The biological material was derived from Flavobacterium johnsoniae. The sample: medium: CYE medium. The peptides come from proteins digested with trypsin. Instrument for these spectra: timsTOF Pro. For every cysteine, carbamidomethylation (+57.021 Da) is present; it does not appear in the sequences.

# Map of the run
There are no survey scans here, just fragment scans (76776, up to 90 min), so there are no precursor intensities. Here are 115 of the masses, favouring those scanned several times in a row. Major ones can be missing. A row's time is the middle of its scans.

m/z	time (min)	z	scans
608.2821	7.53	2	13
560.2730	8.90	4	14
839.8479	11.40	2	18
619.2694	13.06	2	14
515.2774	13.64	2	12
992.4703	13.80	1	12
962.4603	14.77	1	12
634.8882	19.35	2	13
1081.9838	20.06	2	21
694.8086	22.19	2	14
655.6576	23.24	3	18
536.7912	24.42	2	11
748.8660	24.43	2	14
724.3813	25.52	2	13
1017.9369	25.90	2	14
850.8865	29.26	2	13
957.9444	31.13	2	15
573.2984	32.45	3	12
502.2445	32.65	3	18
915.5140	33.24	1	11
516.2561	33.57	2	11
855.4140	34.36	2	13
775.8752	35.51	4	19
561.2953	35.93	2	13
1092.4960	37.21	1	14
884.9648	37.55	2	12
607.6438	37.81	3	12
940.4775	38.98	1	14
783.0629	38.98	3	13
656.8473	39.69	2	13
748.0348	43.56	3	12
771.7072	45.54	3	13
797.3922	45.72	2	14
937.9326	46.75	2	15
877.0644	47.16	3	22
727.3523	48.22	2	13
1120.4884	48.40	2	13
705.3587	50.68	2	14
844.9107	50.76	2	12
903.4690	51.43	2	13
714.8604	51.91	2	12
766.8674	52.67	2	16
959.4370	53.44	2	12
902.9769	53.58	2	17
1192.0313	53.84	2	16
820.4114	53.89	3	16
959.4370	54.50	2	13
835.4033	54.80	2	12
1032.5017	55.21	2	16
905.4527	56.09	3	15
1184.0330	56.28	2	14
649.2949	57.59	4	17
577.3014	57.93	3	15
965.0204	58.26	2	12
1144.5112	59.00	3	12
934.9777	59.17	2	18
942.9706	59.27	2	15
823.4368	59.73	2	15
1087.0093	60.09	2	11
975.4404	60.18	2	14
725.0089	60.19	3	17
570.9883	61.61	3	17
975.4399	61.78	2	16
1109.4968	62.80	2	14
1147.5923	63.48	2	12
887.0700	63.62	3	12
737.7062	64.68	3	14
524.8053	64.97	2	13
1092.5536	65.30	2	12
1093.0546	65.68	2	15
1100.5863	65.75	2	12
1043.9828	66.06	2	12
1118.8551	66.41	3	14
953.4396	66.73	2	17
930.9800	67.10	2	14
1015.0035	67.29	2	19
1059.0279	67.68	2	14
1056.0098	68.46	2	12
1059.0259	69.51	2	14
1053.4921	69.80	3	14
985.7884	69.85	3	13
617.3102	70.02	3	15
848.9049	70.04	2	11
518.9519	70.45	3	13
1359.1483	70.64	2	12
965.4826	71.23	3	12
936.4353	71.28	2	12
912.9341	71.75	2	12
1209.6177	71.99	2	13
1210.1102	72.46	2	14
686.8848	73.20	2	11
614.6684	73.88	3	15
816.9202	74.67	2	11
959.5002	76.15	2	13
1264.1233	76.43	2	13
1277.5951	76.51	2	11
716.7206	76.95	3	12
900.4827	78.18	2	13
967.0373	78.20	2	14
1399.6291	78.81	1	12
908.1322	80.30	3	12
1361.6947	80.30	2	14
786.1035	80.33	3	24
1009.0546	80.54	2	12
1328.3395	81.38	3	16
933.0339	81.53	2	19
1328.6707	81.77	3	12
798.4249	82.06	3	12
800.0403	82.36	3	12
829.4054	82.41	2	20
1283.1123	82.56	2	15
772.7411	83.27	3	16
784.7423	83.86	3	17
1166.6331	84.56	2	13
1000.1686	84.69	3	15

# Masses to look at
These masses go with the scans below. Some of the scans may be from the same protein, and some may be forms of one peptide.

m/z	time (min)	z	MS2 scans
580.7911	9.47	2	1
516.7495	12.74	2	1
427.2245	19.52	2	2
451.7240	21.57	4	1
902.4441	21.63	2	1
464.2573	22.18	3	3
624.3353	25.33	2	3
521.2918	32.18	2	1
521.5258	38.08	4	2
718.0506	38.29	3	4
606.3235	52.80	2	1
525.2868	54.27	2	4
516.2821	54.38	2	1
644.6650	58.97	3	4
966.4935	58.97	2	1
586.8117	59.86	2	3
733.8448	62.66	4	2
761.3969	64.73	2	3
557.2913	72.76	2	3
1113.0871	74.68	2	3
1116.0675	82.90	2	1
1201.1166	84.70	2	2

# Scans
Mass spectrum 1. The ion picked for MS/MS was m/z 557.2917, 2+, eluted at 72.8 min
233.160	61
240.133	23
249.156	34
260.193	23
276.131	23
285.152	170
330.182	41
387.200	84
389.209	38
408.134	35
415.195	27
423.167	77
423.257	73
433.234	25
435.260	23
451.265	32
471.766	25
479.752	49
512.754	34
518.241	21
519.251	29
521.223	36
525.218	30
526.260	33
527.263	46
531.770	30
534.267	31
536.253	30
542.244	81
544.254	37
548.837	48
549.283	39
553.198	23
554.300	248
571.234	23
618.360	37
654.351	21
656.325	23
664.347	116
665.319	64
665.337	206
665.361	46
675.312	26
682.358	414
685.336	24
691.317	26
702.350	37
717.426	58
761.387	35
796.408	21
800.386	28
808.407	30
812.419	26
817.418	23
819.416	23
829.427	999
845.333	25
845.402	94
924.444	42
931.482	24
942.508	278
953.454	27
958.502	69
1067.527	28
Peptide matches:
#1 GNLFQMYLK	confident
Labelled peaks:
* 829.427 = y(6)
* 682.358 = y(5)
* 942.508 = y(7)
* 554.300 = y(4)
* 665.337 = y(5)-NH3
* 285.152 = b(3)
* 423.167 = internal QMY
* 423.257 = y(3)
* 536.253 = internal QMYL
* 415.195 = b(4)-NH3
* 691.317 = b(6)
* 471.766 = y(7)++
* 260.193 = y(2)
* 276.131 = internal FQ

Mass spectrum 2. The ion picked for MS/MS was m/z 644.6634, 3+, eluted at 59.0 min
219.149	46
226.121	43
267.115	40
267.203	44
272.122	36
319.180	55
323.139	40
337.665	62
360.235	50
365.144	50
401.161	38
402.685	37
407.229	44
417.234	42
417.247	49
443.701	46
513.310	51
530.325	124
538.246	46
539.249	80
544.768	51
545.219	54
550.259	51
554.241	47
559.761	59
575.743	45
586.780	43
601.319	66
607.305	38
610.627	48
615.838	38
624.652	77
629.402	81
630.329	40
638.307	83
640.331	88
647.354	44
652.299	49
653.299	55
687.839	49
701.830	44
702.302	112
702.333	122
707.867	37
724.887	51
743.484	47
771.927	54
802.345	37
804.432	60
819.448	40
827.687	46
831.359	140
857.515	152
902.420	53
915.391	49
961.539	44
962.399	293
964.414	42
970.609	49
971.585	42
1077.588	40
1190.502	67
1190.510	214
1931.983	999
Peptide matches:
#1 MYNRHEMLDIVIVNGK	confident
Labelled peaks:
* 1931.983 = p
* 962.399 = b(7)
* 1190.510 = b(9)
* 857.515 = y(8)
* 831.359 = b(6)
* 530.325 = y(5)
* 702.302 = b(5)
* 629.402 = y(6)
* 513.310 = y(5)-NH3
* 417.247 = y(4)
* 970.609 = y(9)
* 652.299 = b(10)++
* 538.246 = b(8)++
* 701.830 = b(11)++
* 267.115 = a(2)
* 819.448 = y(14)++
* 615.838 = y(11)++

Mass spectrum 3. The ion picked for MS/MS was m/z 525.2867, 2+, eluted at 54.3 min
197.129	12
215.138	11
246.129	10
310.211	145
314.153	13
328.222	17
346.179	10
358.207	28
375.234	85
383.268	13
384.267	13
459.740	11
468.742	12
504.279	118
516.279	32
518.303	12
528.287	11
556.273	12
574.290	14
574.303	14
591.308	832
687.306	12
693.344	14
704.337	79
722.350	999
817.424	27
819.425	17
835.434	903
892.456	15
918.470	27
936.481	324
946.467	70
Peptide matches:
#1 LTLMSESLR	confident
Labelled peaks:
* 722.350 = y(6)
* 835.434 = y(7)
* 591.308 = y(5)
* 936.481 = y(8)
* 310.211 = b(3)-H2O
* 504.279 = y(4)
* 375.234 = y(3)
* 704.337 = y(6)-H2O
* 516.279 = p-H2O++
* 358.207 = y(3)-NH3
* 817.424 = y(7)-H2O
* 918.470 = y(8)-H2O
* 328.222 = b(3)
* 197.129 = b(2)-H2O
* 468.742 = y(8)++
* 459.740 = y(8)-H2O++
* 215.138 = b(2)
* 528.287 = b(5)-H2O
* 346.179 = internal TLM

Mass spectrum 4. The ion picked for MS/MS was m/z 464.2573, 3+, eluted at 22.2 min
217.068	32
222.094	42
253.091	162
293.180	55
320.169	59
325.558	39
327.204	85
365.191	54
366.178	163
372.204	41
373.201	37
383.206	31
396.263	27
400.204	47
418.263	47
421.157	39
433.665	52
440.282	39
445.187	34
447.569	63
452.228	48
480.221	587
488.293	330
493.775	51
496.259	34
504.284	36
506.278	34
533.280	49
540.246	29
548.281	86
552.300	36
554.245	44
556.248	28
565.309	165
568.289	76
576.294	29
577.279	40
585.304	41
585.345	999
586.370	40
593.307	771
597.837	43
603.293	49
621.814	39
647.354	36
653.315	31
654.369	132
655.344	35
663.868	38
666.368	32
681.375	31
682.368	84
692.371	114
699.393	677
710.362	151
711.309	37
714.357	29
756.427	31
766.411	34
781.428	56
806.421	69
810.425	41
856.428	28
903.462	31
Peptide matches:
#1 DHINLVNPANKR	confident
Labelled peaks:
* 585.345 = y(5)
* 593.307 = b(5)
* 699.393 = y(6)
* 480.221 = b(4)
* 488.293 = y(4)
* 565.309 = a(5)
* 366.178 = b(3)
* 253.091 = b(2)
* 692.371 = b(6)
* 327.204 = internal NLV
* 682.368 = y(6)-NH3
* 806.421 = b(7)
* 781.428 = y(7)-NH3
* 293.180 = y(5)++
* 365.191 = internal HIN
* 452.228 = a(4)
* 903.462 = b(8)

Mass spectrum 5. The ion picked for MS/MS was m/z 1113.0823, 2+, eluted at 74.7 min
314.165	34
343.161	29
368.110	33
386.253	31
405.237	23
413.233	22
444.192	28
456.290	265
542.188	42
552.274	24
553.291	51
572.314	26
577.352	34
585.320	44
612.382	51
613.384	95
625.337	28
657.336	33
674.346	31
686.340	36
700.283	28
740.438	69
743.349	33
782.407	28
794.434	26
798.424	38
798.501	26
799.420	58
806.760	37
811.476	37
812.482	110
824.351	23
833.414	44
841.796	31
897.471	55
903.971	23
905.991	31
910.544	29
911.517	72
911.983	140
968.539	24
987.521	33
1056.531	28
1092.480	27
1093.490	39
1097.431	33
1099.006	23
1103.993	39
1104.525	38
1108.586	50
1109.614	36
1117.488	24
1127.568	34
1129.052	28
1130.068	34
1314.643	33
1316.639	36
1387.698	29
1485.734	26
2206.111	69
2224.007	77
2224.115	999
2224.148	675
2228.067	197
Peptide matches:
#1 LAEVSANIIDQ(deam)CVAQGVPLAR	likely
#2 LAEVSAN(deam)IIDQCVAQGVPLAR	unlikely
Labelled peaks under the best match:
* 456.290 = y(4)
* 911.517 = b(9)
* 740.438 = y(7)
* 553.291 = b(6)-H2O
* 612.382 = y(6)
* 798.424 = b(8)
* 811.476 = y(8)
* 1314.643 = y(12)
* 910.544 = y(9)
* 1056.531 = y(20)++
* 1485.734 = b(14)
* 413.233 = b(4)

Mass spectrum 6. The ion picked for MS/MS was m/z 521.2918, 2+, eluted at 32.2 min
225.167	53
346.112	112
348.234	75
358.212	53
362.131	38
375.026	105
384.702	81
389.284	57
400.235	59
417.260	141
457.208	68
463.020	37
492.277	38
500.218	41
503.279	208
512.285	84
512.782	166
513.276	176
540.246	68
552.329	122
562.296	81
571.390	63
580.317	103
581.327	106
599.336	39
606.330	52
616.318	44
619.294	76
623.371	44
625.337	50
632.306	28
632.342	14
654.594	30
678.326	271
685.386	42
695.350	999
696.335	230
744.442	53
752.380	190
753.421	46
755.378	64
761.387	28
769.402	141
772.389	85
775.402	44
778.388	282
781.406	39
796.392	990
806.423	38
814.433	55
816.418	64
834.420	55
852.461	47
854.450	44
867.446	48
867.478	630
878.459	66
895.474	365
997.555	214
Peptide matches:
#1 RLFYDTVK	confident
Labelled peaks:
* 695.350 = b(5)
* 796.392 = b(6)
* 895.474 = b(7)
* 778.388 = b(6)-H2O
* 678.326 = b(5)-NH3
* 512.782 = p-NH3++
* 417.260 = b(3)
* 552.329 = a(4)
* 580.317 = b(4)
* 772.389 = y(6)
* 512.285 = p-H2O++
* 400.235 = b(3)-NH3
* 867.446 = y(7)-H2O

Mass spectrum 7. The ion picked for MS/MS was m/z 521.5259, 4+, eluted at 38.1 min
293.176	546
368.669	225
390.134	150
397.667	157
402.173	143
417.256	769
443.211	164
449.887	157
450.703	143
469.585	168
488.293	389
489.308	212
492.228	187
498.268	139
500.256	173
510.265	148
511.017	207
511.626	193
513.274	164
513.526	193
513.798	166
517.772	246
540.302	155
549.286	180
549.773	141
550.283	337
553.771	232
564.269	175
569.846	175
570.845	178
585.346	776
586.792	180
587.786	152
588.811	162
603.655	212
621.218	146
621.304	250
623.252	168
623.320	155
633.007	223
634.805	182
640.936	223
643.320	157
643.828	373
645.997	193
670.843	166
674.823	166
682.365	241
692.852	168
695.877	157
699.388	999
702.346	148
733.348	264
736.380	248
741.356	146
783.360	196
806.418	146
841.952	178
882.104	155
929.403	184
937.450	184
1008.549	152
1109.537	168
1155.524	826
Against scan 4, the neutral mass is about 692.32 Da heavier. Recurring here: scan 4's y(4), y(5), y(5)++ and y(6).
Peptide matches:
#1 WTNYKDHINLVNPANKR	confident
Labelled peaks:
* 699.388 = y(6)
* 1155.524 = b(9)-NH3
* 585.346 = y(5)
* 417.256 = y(3)
* 293.176 = y(5)++
* 488.293 = y(4)
* 682.365 = y(6)-NH3
* 633.007 = y(16)+++
* 634.805 = b(10)-NH3++
* 569.846 = y(10)++
* 500.256 = b(12)+++
* 692.852 = b(11)++
* 643.320 = b(10)++
* 695.877 = y(12)++
* 1008.549 = y(9)-NH3
* 741.356 = b(12)-NH3++
* 402.173 = b(3)

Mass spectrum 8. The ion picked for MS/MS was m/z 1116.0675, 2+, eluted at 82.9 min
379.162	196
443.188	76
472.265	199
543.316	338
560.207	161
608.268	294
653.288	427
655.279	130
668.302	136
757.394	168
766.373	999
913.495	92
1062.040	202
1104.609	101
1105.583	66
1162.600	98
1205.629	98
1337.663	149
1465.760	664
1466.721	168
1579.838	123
Peptide matches:
#1 ADGYFVLPYTIGDYLAPDIK	probable
Labelled peaks:
* 766.373 = b(7)
* 1465.760 = y(13)
* 653.288 = b(6)
* 543.316 = y(5)
* 1104.609 = y(10)
* 1205.629 = y(11)

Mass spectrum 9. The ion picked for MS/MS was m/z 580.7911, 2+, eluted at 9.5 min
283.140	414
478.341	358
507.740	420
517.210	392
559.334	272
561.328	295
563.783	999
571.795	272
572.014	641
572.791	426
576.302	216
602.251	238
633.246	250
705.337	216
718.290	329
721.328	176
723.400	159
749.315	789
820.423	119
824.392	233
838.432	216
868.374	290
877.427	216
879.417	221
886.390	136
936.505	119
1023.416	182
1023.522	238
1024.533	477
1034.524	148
Peptide matches:
#1 HSVDYFHKK	probable
Labelled peaks:
* 749.315 = b(6)
* 507.740 = b(8)++
* 868.374 = b(7)-H2O
* 559.334 = y(4)
* 571.795 = p-H2O++
* 602.251 = b(5)
* 1023.522 = y(8)
* 721.328 = a(6)
* 886.390 = b(7)
* 936.505 = y(7)

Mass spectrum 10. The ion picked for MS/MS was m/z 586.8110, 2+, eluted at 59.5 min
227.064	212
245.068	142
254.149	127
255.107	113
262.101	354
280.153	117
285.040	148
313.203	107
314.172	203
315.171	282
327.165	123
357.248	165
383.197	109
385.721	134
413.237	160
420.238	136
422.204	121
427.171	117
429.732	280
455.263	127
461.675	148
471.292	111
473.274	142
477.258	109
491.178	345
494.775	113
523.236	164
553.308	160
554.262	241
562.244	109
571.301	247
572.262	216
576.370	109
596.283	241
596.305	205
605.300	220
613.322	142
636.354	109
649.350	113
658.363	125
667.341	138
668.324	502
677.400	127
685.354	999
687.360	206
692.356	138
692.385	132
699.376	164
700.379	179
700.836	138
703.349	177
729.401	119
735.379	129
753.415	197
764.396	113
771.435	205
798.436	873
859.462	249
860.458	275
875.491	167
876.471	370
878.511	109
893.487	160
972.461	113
Peptide matches:
#1 LAEVSANIIDQ	confident
Labelled peaks:
* 685.354 = b(7)
* 798.436 = b(8)
* 668.324 = b(7)-NH3
* 262.101 = y(2)
* 860.458 = y(8) isotope
* 859.462 = y(8)
* 571.301 = b(6)
* 314.172 = b(3)
* 413.237 = b(4)
* 553.308 = b(6)-H2O
* 667.341 = b(7)-H2O

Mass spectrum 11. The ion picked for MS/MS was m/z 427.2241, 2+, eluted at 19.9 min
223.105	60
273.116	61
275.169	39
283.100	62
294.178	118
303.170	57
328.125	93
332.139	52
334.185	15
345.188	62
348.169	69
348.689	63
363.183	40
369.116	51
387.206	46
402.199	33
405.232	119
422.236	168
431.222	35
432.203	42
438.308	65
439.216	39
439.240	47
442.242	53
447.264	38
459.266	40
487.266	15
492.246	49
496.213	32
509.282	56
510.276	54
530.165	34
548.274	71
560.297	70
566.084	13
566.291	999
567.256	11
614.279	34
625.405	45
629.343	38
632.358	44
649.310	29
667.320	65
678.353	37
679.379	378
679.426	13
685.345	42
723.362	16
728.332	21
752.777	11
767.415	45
Peptide matches:
#1 SSLGSQFK	confident
Labelled peaks:
* 566.291 = y(5)
* 679.379 = y(6)
* 422.236 = y(3)
* 294.178 = y(2)
* 548.274 = y(5)-H2O
* 273.116 = internal GSQ
* 509.282 = y(4)
* 492.246 = y(4)-NH3
* 432.203 = b(5)

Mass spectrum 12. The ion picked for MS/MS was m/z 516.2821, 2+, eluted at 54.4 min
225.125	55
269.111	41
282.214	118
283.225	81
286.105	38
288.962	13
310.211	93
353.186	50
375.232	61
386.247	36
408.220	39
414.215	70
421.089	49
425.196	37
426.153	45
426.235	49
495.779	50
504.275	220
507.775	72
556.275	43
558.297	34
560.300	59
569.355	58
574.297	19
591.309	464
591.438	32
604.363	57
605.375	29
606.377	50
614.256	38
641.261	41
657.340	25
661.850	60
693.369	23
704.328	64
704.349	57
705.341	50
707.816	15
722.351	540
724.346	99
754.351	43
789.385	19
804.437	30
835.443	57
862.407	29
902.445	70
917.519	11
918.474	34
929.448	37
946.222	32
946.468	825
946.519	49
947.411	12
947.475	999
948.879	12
Relative to scan 3, this peptide measures about 18.01 Da lighter. Recurring here: that scan's y(3), y(4), y(5), y(6) and y(7). Shifted by that mass: scan 3's b(3) to 310.211, y(8) to 918.474.
Peptide matches:
#1 LT(-h2o)LMSESLR	probable
Labelled peaks:
* 722.351 = y(6)
* 591.309 = y(5)
* 504.275 = y(4)
* 282.214 = a(3)
* 310.211 = b(3)
* 507.775 = p-NH3++
* 375.232 = y(3)
* 704.349 = y(6)-H2O
* 835.443 = y(7)
* 918.474 = y(8)
* 657.340 = b(6)

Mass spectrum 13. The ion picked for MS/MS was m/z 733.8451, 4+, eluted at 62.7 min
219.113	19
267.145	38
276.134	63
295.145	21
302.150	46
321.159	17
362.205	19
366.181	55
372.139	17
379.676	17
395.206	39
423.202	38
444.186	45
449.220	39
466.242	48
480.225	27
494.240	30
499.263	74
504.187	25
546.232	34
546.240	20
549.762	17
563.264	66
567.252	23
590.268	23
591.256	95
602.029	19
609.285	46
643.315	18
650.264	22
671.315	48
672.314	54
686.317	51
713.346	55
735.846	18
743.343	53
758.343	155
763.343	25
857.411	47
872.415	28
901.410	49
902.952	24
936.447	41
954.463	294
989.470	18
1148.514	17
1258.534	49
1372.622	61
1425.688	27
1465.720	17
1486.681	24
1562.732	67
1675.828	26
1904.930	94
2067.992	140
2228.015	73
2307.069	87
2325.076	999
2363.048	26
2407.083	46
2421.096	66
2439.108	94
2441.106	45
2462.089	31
Peptide matches:
#1 GAFFANPCYTQIHPTCIPVSGDHQSK	confident
Labelled peaks:
* 2325.076 = y(20)
* 954.463 = y(9)
* 758.343 = y(7)
* 2067.992 = y(18)
* 591.256 = b(6)-NH3
* 2439.108 = y(21)
* 1904.930 = y(17)
* 2307.069 = y(20)-H2O
* 499.263 = y(4)
* 2228.015 = y(19)
* 1562.732 = y(14)
* 2421.096 = y(21)-H2O
* 276.134 = b(3)
* 366.181 = internal AFF
* 713.346 = y(13)++
* 743.343 = y(19)+++
* 671.315 = y(6)
* 466.242 = a(5)
* 857.411 = y(8)
* 936.447 = y(9)-H2O
* 395.206 = a(4)
* 423.202 = b(4)
* 494.240 = b(5)
* 480.225 = internal FFAN
* 1425.688 = y(13)
* 1675.828 = y(15)
* 763.343 = internal PCYTQI
* 590.268 = b(6)-H2O
* 650.264 = internal PCYTQ
* 295.145 = internal FF
* 219.113 = internal AF
* 362.205 = y(3)
* 379.676 = y(7)++

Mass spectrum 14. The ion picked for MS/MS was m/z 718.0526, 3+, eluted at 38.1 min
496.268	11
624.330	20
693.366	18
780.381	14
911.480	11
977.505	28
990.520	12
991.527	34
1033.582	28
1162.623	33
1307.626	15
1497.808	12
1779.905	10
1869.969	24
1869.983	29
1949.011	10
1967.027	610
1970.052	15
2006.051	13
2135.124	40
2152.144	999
Peptide matches:
#1 GKPSDAVLHKEPLNYENIK	probable
Labelled peaks:
* 2152.144 = p
* 1967.027 = y(17)
* 1162.623 = b(11)
* 1033.582 = b(10)
* 1869.969 = y(16)
* 624.330 = y(10)++
* 780.381 = y(6)
* 2006.051 = b(18)
* 1497.808 = y(12)
* 990.520 = y(8)
* 1949.011 = y(17)-H2O

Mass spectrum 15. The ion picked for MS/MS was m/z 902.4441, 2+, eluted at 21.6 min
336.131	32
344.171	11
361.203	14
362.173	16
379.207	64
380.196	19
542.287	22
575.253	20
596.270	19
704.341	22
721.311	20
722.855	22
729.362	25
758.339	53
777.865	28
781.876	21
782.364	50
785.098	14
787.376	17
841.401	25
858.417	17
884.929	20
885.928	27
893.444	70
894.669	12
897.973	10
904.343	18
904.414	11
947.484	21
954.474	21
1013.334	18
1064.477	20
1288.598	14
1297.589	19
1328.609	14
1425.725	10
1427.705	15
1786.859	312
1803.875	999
Peptide matches:
#1 QIHPTCIPVSGDHQSK	probable
Labelled peaks:
* 1803.875 = p
* 893.444 = p-H2O++
* 379.207 = b(3)
* 758.339 = y(7)
* 704.341 = y(13)-H2O++
* 781.876 = y(14)++
* 954.474 = y(9)
* 947.484 = b(8)
* 596.270 = y(5)-H2O
* 361.203 = b(3)-H2O
* 1288.598 = b(12)-NH3
* 1328.609 = y(12)

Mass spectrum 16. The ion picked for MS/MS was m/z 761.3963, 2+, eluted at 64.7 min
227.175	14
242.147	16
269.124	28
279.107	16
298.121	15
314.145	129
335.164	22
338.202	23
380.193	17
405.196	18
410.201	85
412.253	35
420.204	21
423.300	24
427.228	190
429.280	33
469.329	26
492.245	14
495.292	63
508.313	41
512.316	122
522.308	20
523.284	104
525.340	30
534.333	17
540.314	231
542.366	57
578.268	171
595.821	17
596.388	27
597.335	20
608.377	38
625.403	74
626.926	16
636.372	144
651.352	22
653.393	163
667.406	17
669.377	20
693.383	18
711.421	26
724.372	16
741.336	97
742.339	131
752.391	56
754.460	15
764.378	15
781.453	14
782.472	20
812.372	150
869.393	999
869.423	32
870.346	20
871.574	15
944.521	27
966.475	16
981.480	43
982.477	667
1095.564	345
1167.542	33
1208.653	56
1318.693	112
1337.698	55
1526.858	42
Peptide matches:
#1 GQQLLLGAYSAMNR	confident
Labelled peaks:
* 869.393 = y(8)
* 982.477 = y(9)
* 1095.564 = y(10)
* 540.314 = b(5)
* 427.228 = b(4)
* 578.268 = y(5)
* 653.393 = b(6)
* 812.372 = y(7)
* 636.372 = b(6)-NH3
* 314.145 = b(3)
* 512.316 = a(5)
* 1318.693 = y(12)-H2O
* 523.284 = b(5)-NH3
* 741.336 = y(6)
* 410.201 = b(4)-NH3
* 625.403 = a(6)
* 752.391 = p-H2O++
* 1208.653 = y(11)
* 944.521 = b(9)
* 420.204 = y(3)
* 522.308 = b(5)-H2O
* 693.383 = b(7)-NH3
* 595.821 = y(11)-H2O++
* 724.372 = y(13)-NH3++
* 227.175 = internal LL
* 781.453 = b(8)

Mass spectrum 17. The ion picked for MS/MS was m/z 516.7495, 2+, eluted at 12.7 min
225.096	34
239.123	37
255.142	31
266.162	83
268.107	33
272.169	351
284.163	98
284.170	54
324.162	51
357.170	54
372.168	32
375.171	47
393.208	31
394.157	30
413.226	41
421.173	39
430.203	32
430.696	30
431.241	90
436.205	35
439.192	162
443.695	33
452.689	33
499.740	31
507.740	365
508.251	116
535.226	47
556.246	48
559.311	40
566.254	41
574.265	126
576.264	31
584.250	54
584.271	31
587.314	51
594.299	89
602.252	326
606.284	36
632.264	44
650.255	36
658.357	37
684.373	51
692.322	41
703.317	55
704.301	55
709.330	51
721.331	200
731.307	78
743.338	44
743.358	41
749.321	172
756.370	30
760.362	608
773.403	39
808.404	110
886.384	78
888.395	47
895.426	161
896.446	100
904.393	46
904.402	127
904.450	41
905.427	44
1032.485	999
Relative to scan 9, this peptide measures about 128.08 Da lighter. The peaks in common include scan 9's b(5), b(6) and b(7). Moved by the same mass, divided by the ion's charge: scan 9's b(8)++ to 443.695 (b(7)++ here), y(4) to 431.241 (y(3) here), y(7) to 808.404 (y(6) here), y(8) to 895.426 (y(7) here).
Peptide matches:
#1 HSVDYFHK	confident
Labelled peaks:
* 1032.485 = p
* 507.740 = p-H2O++
* 602.252 = b(5)
* 721.331 = a(6)
* 749.321 = b(6)
* 439.192 = b(4)
* 895.426 = y(7)
* 808.404 = y(6)
* 431.241 = y(3)
* 594.299 = y(4)
* 266.162 = y(2)-H2O
* 731.307 = b(6)-H2O
* 886.384 = b(7)
* 584.250 = b(5)-H2O
* 284.170 = y(2)
* 324.162 = b(3)
* 709.330 = y(5)
* 375.171 = b(6)++
* 413.226 = y(3)-H2O
* 225.096 = b(2)
* 443.695 = b(7)++

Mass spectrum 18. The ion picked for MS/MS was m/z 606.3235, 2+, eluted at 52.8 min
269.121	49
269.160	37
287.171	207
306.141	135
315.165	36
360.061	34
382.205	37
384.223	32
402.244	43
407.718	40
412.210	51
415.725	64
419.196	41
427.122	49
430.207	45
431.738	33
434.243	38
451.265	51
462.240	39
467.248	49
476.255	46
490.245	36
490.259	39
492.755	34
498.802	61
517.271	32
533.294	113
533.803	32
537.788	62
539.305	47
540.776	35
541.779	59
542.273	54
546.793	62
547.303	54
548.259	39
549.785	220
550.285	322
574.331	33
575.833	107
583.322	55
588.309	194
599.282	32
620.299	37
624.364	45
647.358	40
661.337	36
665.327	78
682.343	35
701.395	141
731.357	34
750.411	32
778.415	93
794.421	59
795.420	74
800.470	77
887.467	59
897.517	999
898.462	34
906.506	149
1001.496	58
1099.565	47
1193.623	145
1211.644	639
Peptide matches:
#1 IPNGPIADKWT	confident
Labelled peaks:
* 1211.644 = p
* 549.785 = y(10)++
* 906.506 = b(9)
* 306.141 = y(2)
* 778.415 = b(8)
* 415.725 = y(7)++
* 546.793 = b(10)++
* 537.788 = b(10)-H2O++
* 887.467 = y(8)
* 1001.496 = y(9)
* 462.240 = b(5)-NH3
* 434.243 = y(3)
* 382.205 = b(4)
* 620.299 = y(5)
* 540.776 = y(10)-H2O++
* 574.331 = b(6)-H2O
* 750.411 = a(8)

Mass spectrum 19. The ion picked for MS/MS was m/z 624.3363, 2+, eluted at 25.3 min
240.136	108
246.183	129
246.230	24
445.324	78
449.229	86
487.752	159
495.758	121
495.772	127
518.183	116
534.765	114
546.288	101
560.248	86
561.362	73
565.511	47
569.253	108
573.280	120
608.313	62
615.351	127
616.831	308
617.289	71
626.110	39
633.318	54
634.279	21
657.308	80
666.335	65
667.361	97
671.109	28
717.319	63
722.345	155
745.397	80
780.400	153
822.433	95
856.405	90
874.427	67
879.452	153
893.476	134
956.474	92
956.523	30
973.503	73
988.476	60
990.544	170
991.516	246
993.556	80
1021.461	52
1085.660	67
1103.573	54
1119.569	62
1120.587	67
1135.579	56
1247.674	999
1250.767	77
Peptide matches:
#1 KEPLNYENIK	confident
Labelled peaks:
* 1247.674 = p
* 990.544 = y(8)
* 780.400 = y(6)
* 893.476 = y(7)
* 495.772 = y(8)++
* 240.136 = b(2)-H2O
* 856.405 = b(7)-H2O
* 745.397 = b(6)
* 973.503 = y(8)-NH3
* 874.427 = b(7)
* 666.335 = y(5)
* 1119.569 = y(9)
* 988.476 = b(8)

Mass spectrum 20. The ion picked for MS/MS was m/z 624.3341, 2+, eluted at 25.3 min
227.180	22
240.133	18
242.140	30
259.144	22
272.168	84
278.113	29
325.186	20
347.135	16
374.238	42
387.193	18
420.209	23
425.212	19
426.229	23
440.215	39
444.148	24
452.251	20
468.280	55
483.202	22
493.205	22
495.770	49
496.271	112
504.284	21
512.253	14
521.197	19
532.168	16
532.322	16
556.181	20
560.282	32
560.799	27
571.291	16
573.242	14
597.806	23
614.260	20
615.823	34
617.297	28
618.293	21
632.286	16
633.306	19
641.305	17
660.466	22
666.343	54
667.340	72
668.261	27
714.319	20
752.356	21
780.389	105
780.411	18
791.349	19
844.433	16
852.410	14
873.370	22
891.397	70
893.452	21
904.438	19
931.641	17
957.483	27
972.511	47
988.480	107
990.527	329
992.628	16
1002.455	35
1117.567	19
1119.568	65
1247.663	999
Same precursor as scan 19 and at about the same time. Recurring here: scan 19's b(8), y(5), y(6), y(8), y(8)++ and y(9).
Peptide matches:
#1 KEPLNYENIK	confident
Labelled peaks:
* 1247.663 = p
* 990.527 = y(8)
* 988.480 = b(8)
* 780.389 = y(6)
* 1119.568 = y(9)
* 468.280 = b(4)
* 666.343 = y(5)
* 495.770 = y(8)++
* 972.511 = y(8)-H2O
* 374.238 = y(3)
* 615.823 = p-NH3++
* 560.282 = y(9)++
* 617.297 = internal PLNYE
* 325.186 = internal PLN
* 521.197 = internal NYEN
* 240.133 = b(2)-H2O

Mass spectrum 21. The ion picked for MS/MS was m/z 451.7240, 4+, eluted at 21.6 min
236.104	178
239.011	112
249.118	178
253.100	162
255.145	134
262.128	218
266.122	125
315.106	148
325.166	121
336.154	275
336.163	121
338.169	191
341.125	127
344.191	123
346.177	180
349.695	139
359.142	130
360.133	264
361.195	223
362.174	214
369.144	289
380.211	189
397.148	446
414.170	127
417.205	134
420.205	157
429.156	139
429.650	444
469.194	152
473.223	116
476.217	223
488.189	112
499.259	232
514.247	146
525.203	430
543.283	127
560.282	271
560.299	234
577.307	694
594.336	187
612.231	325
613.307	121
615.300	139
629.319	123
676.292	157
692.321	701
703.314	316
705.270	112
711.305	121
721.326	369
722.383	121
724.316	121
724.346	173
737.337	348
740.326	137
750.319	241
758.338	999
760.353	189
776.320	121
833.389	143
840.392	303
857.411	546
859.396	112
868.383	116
Compared with scan 13, this peptide measures about 1128.48 Da lighter. Shared peaks include that scan's y(4), y(7) and y(8).
Peptide matches:
#1 QIHPTCIPVSGDHQSK	probable
Labelled peaks:
* 758.338 = y(7)
* 577.307 = b(5)
* 857.411 = y(8)
* 397.148 = internal SGDH
* 737.337 = b(6)
* 840.392 = y(8)-NH3
* 560.282 = b(5)-NH3
* 499.259 = y(4)
* 361.195 = b(3)-H2O
* 420.205 = y(8)-H2O++
* 833.389 = b(7)-NH3
* 740.326 = y(7)-H2O
* 417.205 = b(7)-NH3++
* 344.191 = y(3)-H2O
* 336.163 = y(6)++

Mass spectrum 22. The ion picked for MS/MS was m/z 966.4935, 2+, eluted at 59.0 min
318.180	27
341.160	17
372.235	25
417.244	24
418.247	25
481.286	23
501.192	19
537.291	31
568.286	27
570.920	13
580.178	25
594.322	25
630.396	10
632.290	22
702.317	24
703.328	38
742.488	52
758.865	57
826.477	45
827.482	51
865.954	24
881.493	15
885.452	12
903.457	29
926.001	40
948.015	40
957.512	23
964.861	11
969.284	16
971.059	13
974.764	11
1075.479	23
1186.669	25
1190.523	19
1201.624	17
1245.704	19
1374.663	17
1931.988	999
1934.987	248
Same neutral mass as scan 2, at another charge and at about the same time. Recurring here: scan 2's b(5), b(9) and y(4).
Peptide matches:
#1 MYNRHEMLDIVIVNGK	probable
Labelled peaks:
* 1931.988 = p
* 742.488 = y(7)
* 318.180 = y(3)
* 417.244 = y(4)
* 702.317 = b(5)
* 1075.479 = b(8)
* 957.512 = p-H2O++
* 1190.523 = b(9)

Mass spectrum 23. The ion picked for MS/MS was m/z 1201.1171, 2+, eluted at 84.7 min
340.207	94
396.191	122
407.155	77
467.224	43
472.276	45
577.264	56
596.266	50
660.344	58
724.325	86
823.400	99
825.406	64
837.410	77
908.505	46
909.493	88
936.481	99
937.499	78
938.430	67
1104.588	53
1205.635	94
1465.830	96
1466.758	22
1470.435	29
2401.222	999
Compared with scan 8, the neutral mass is about 170.10 Da heavier. Shared peaks include scan 8's y(10) and y(11). Shifted by that mass: scan 8's b(6) to 823.400 (b(8) here), b(7) to 936.481 (b(9) here).
Peptide matches:
#1 GLADGYFVLPYTIGDYLAPDIK	probable
Labelled peaks:
* 2401.222 = p
* 396.191 = b(5)-H2O
* 823.400 = b(8)
* 936.481 = b(9)
* 1205.635 = y(11)
* 724.325 = b(7)
* 407.155 = internal ADGY
* 577.264 = b(6)
* 1104.588 = y(10)
* 472.276 = y(4)

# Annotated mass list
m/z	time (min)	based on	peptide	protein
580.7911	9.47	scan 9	HSVDYFHKK	succinate dehydrogenase (A0A1M5S6G5)
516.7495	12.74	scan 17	HSVDYFHK	succinate dehydrogenase (A0A1M5S6G5)
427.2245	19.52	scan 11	SSLGSQFK	Urease accessory protein UreH-like transmembrane domain-containing protein (A0A1M5PB55)
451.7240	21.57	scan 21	QIHPTCIPVSGDHQSK	succinate dehydrogenase (A0A1M5S6G5)
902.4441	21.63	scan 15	QIHPTCIPVSGDHQSK	succinate dehydrogenase (A0A1M5S6G5)
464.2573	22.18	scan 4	DHINLVNPANKR	succinate dehydrogenase (A0A1M5S6G5)
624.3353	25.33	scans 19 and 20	KEPLNYENIK	succinate dehydrogenase (A0A1M5S6G5)
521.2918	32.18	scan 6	RLFYDTVK	succinate dehydrogenase (A0A1M5S6G5)
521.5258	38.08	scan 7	WTNYKDHINLVNPANKR	succinate dehydrogenase (A0A1M5S6G5)
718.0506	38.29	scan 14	GKPSDAVLHKEPLNYENIK	succinate dehydrogenase (A0A1M5S6G5)
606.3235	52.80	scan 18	IPNGPIADKWT	succinate dehydrogenase (A0A1M5S6G5)
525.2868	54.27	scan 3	LTLMSESLR	succinate dehydrogenase (A0A1M5S6G5)
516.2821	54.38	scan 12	LT(-h2o)LMSESLR	succinate dehydrogenase (A0A1M5S6G5)
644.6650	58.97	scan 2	MYNRHEMLDIVIVNGK	succinate dehydrogenase (A0A1M5S6G5)
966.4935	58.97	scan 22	MYNRHEMLDIVIVNGK	succinate dehydrogenase (A0A1M5S6G5)
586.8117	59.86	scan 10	LAEVSANIIDQ	succinate dehydrogenase (A0A1M5S6G5)
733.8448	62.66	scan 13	GAFFANPCYTQIHPTCIPVSGDHQSK	succinate dehydrogenase (A0A1M5S6G5)
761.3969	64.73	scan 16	GQQLLLGAYSAMNR	succinate dehydrogenase (A0A1M5S6G5)
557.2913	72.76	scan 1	GNLFQMYLK	succinate dehydrogenase (A0A1M5S6G5)
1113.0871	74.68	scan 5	LAEVSANIIDQ(deam)CVAQGVPLAR (site uncertain)	succinate dehydrogenase (A0A1M5S6G5)
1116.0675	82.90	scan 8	ADGYFVLPYTIGDYLAPDIK	succinate dehydrogenase (A0A1M5S6G5)
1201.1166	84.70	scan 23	GLADGYFVLPYTIGDYLAPDIK	succinate dehydrogenase (A0A1M5S6G5)

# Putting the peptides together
- Scans 1, 2, 3, 4, 5, 6, 7, 8, 9, 10, 12, 13, 14, 15, 16, 17, 18, 19, 20, 21, 22 and 23: 18 peptides of succinate dehydrogenase (SAMN05444388_109143, A0A1M5S6G5). These scans cover residues 7-32, 95-102, 116-136, 163-176, 185-200, 254-288, 403-411, 472-493, 525-533 and 641-659 of its 666 residues.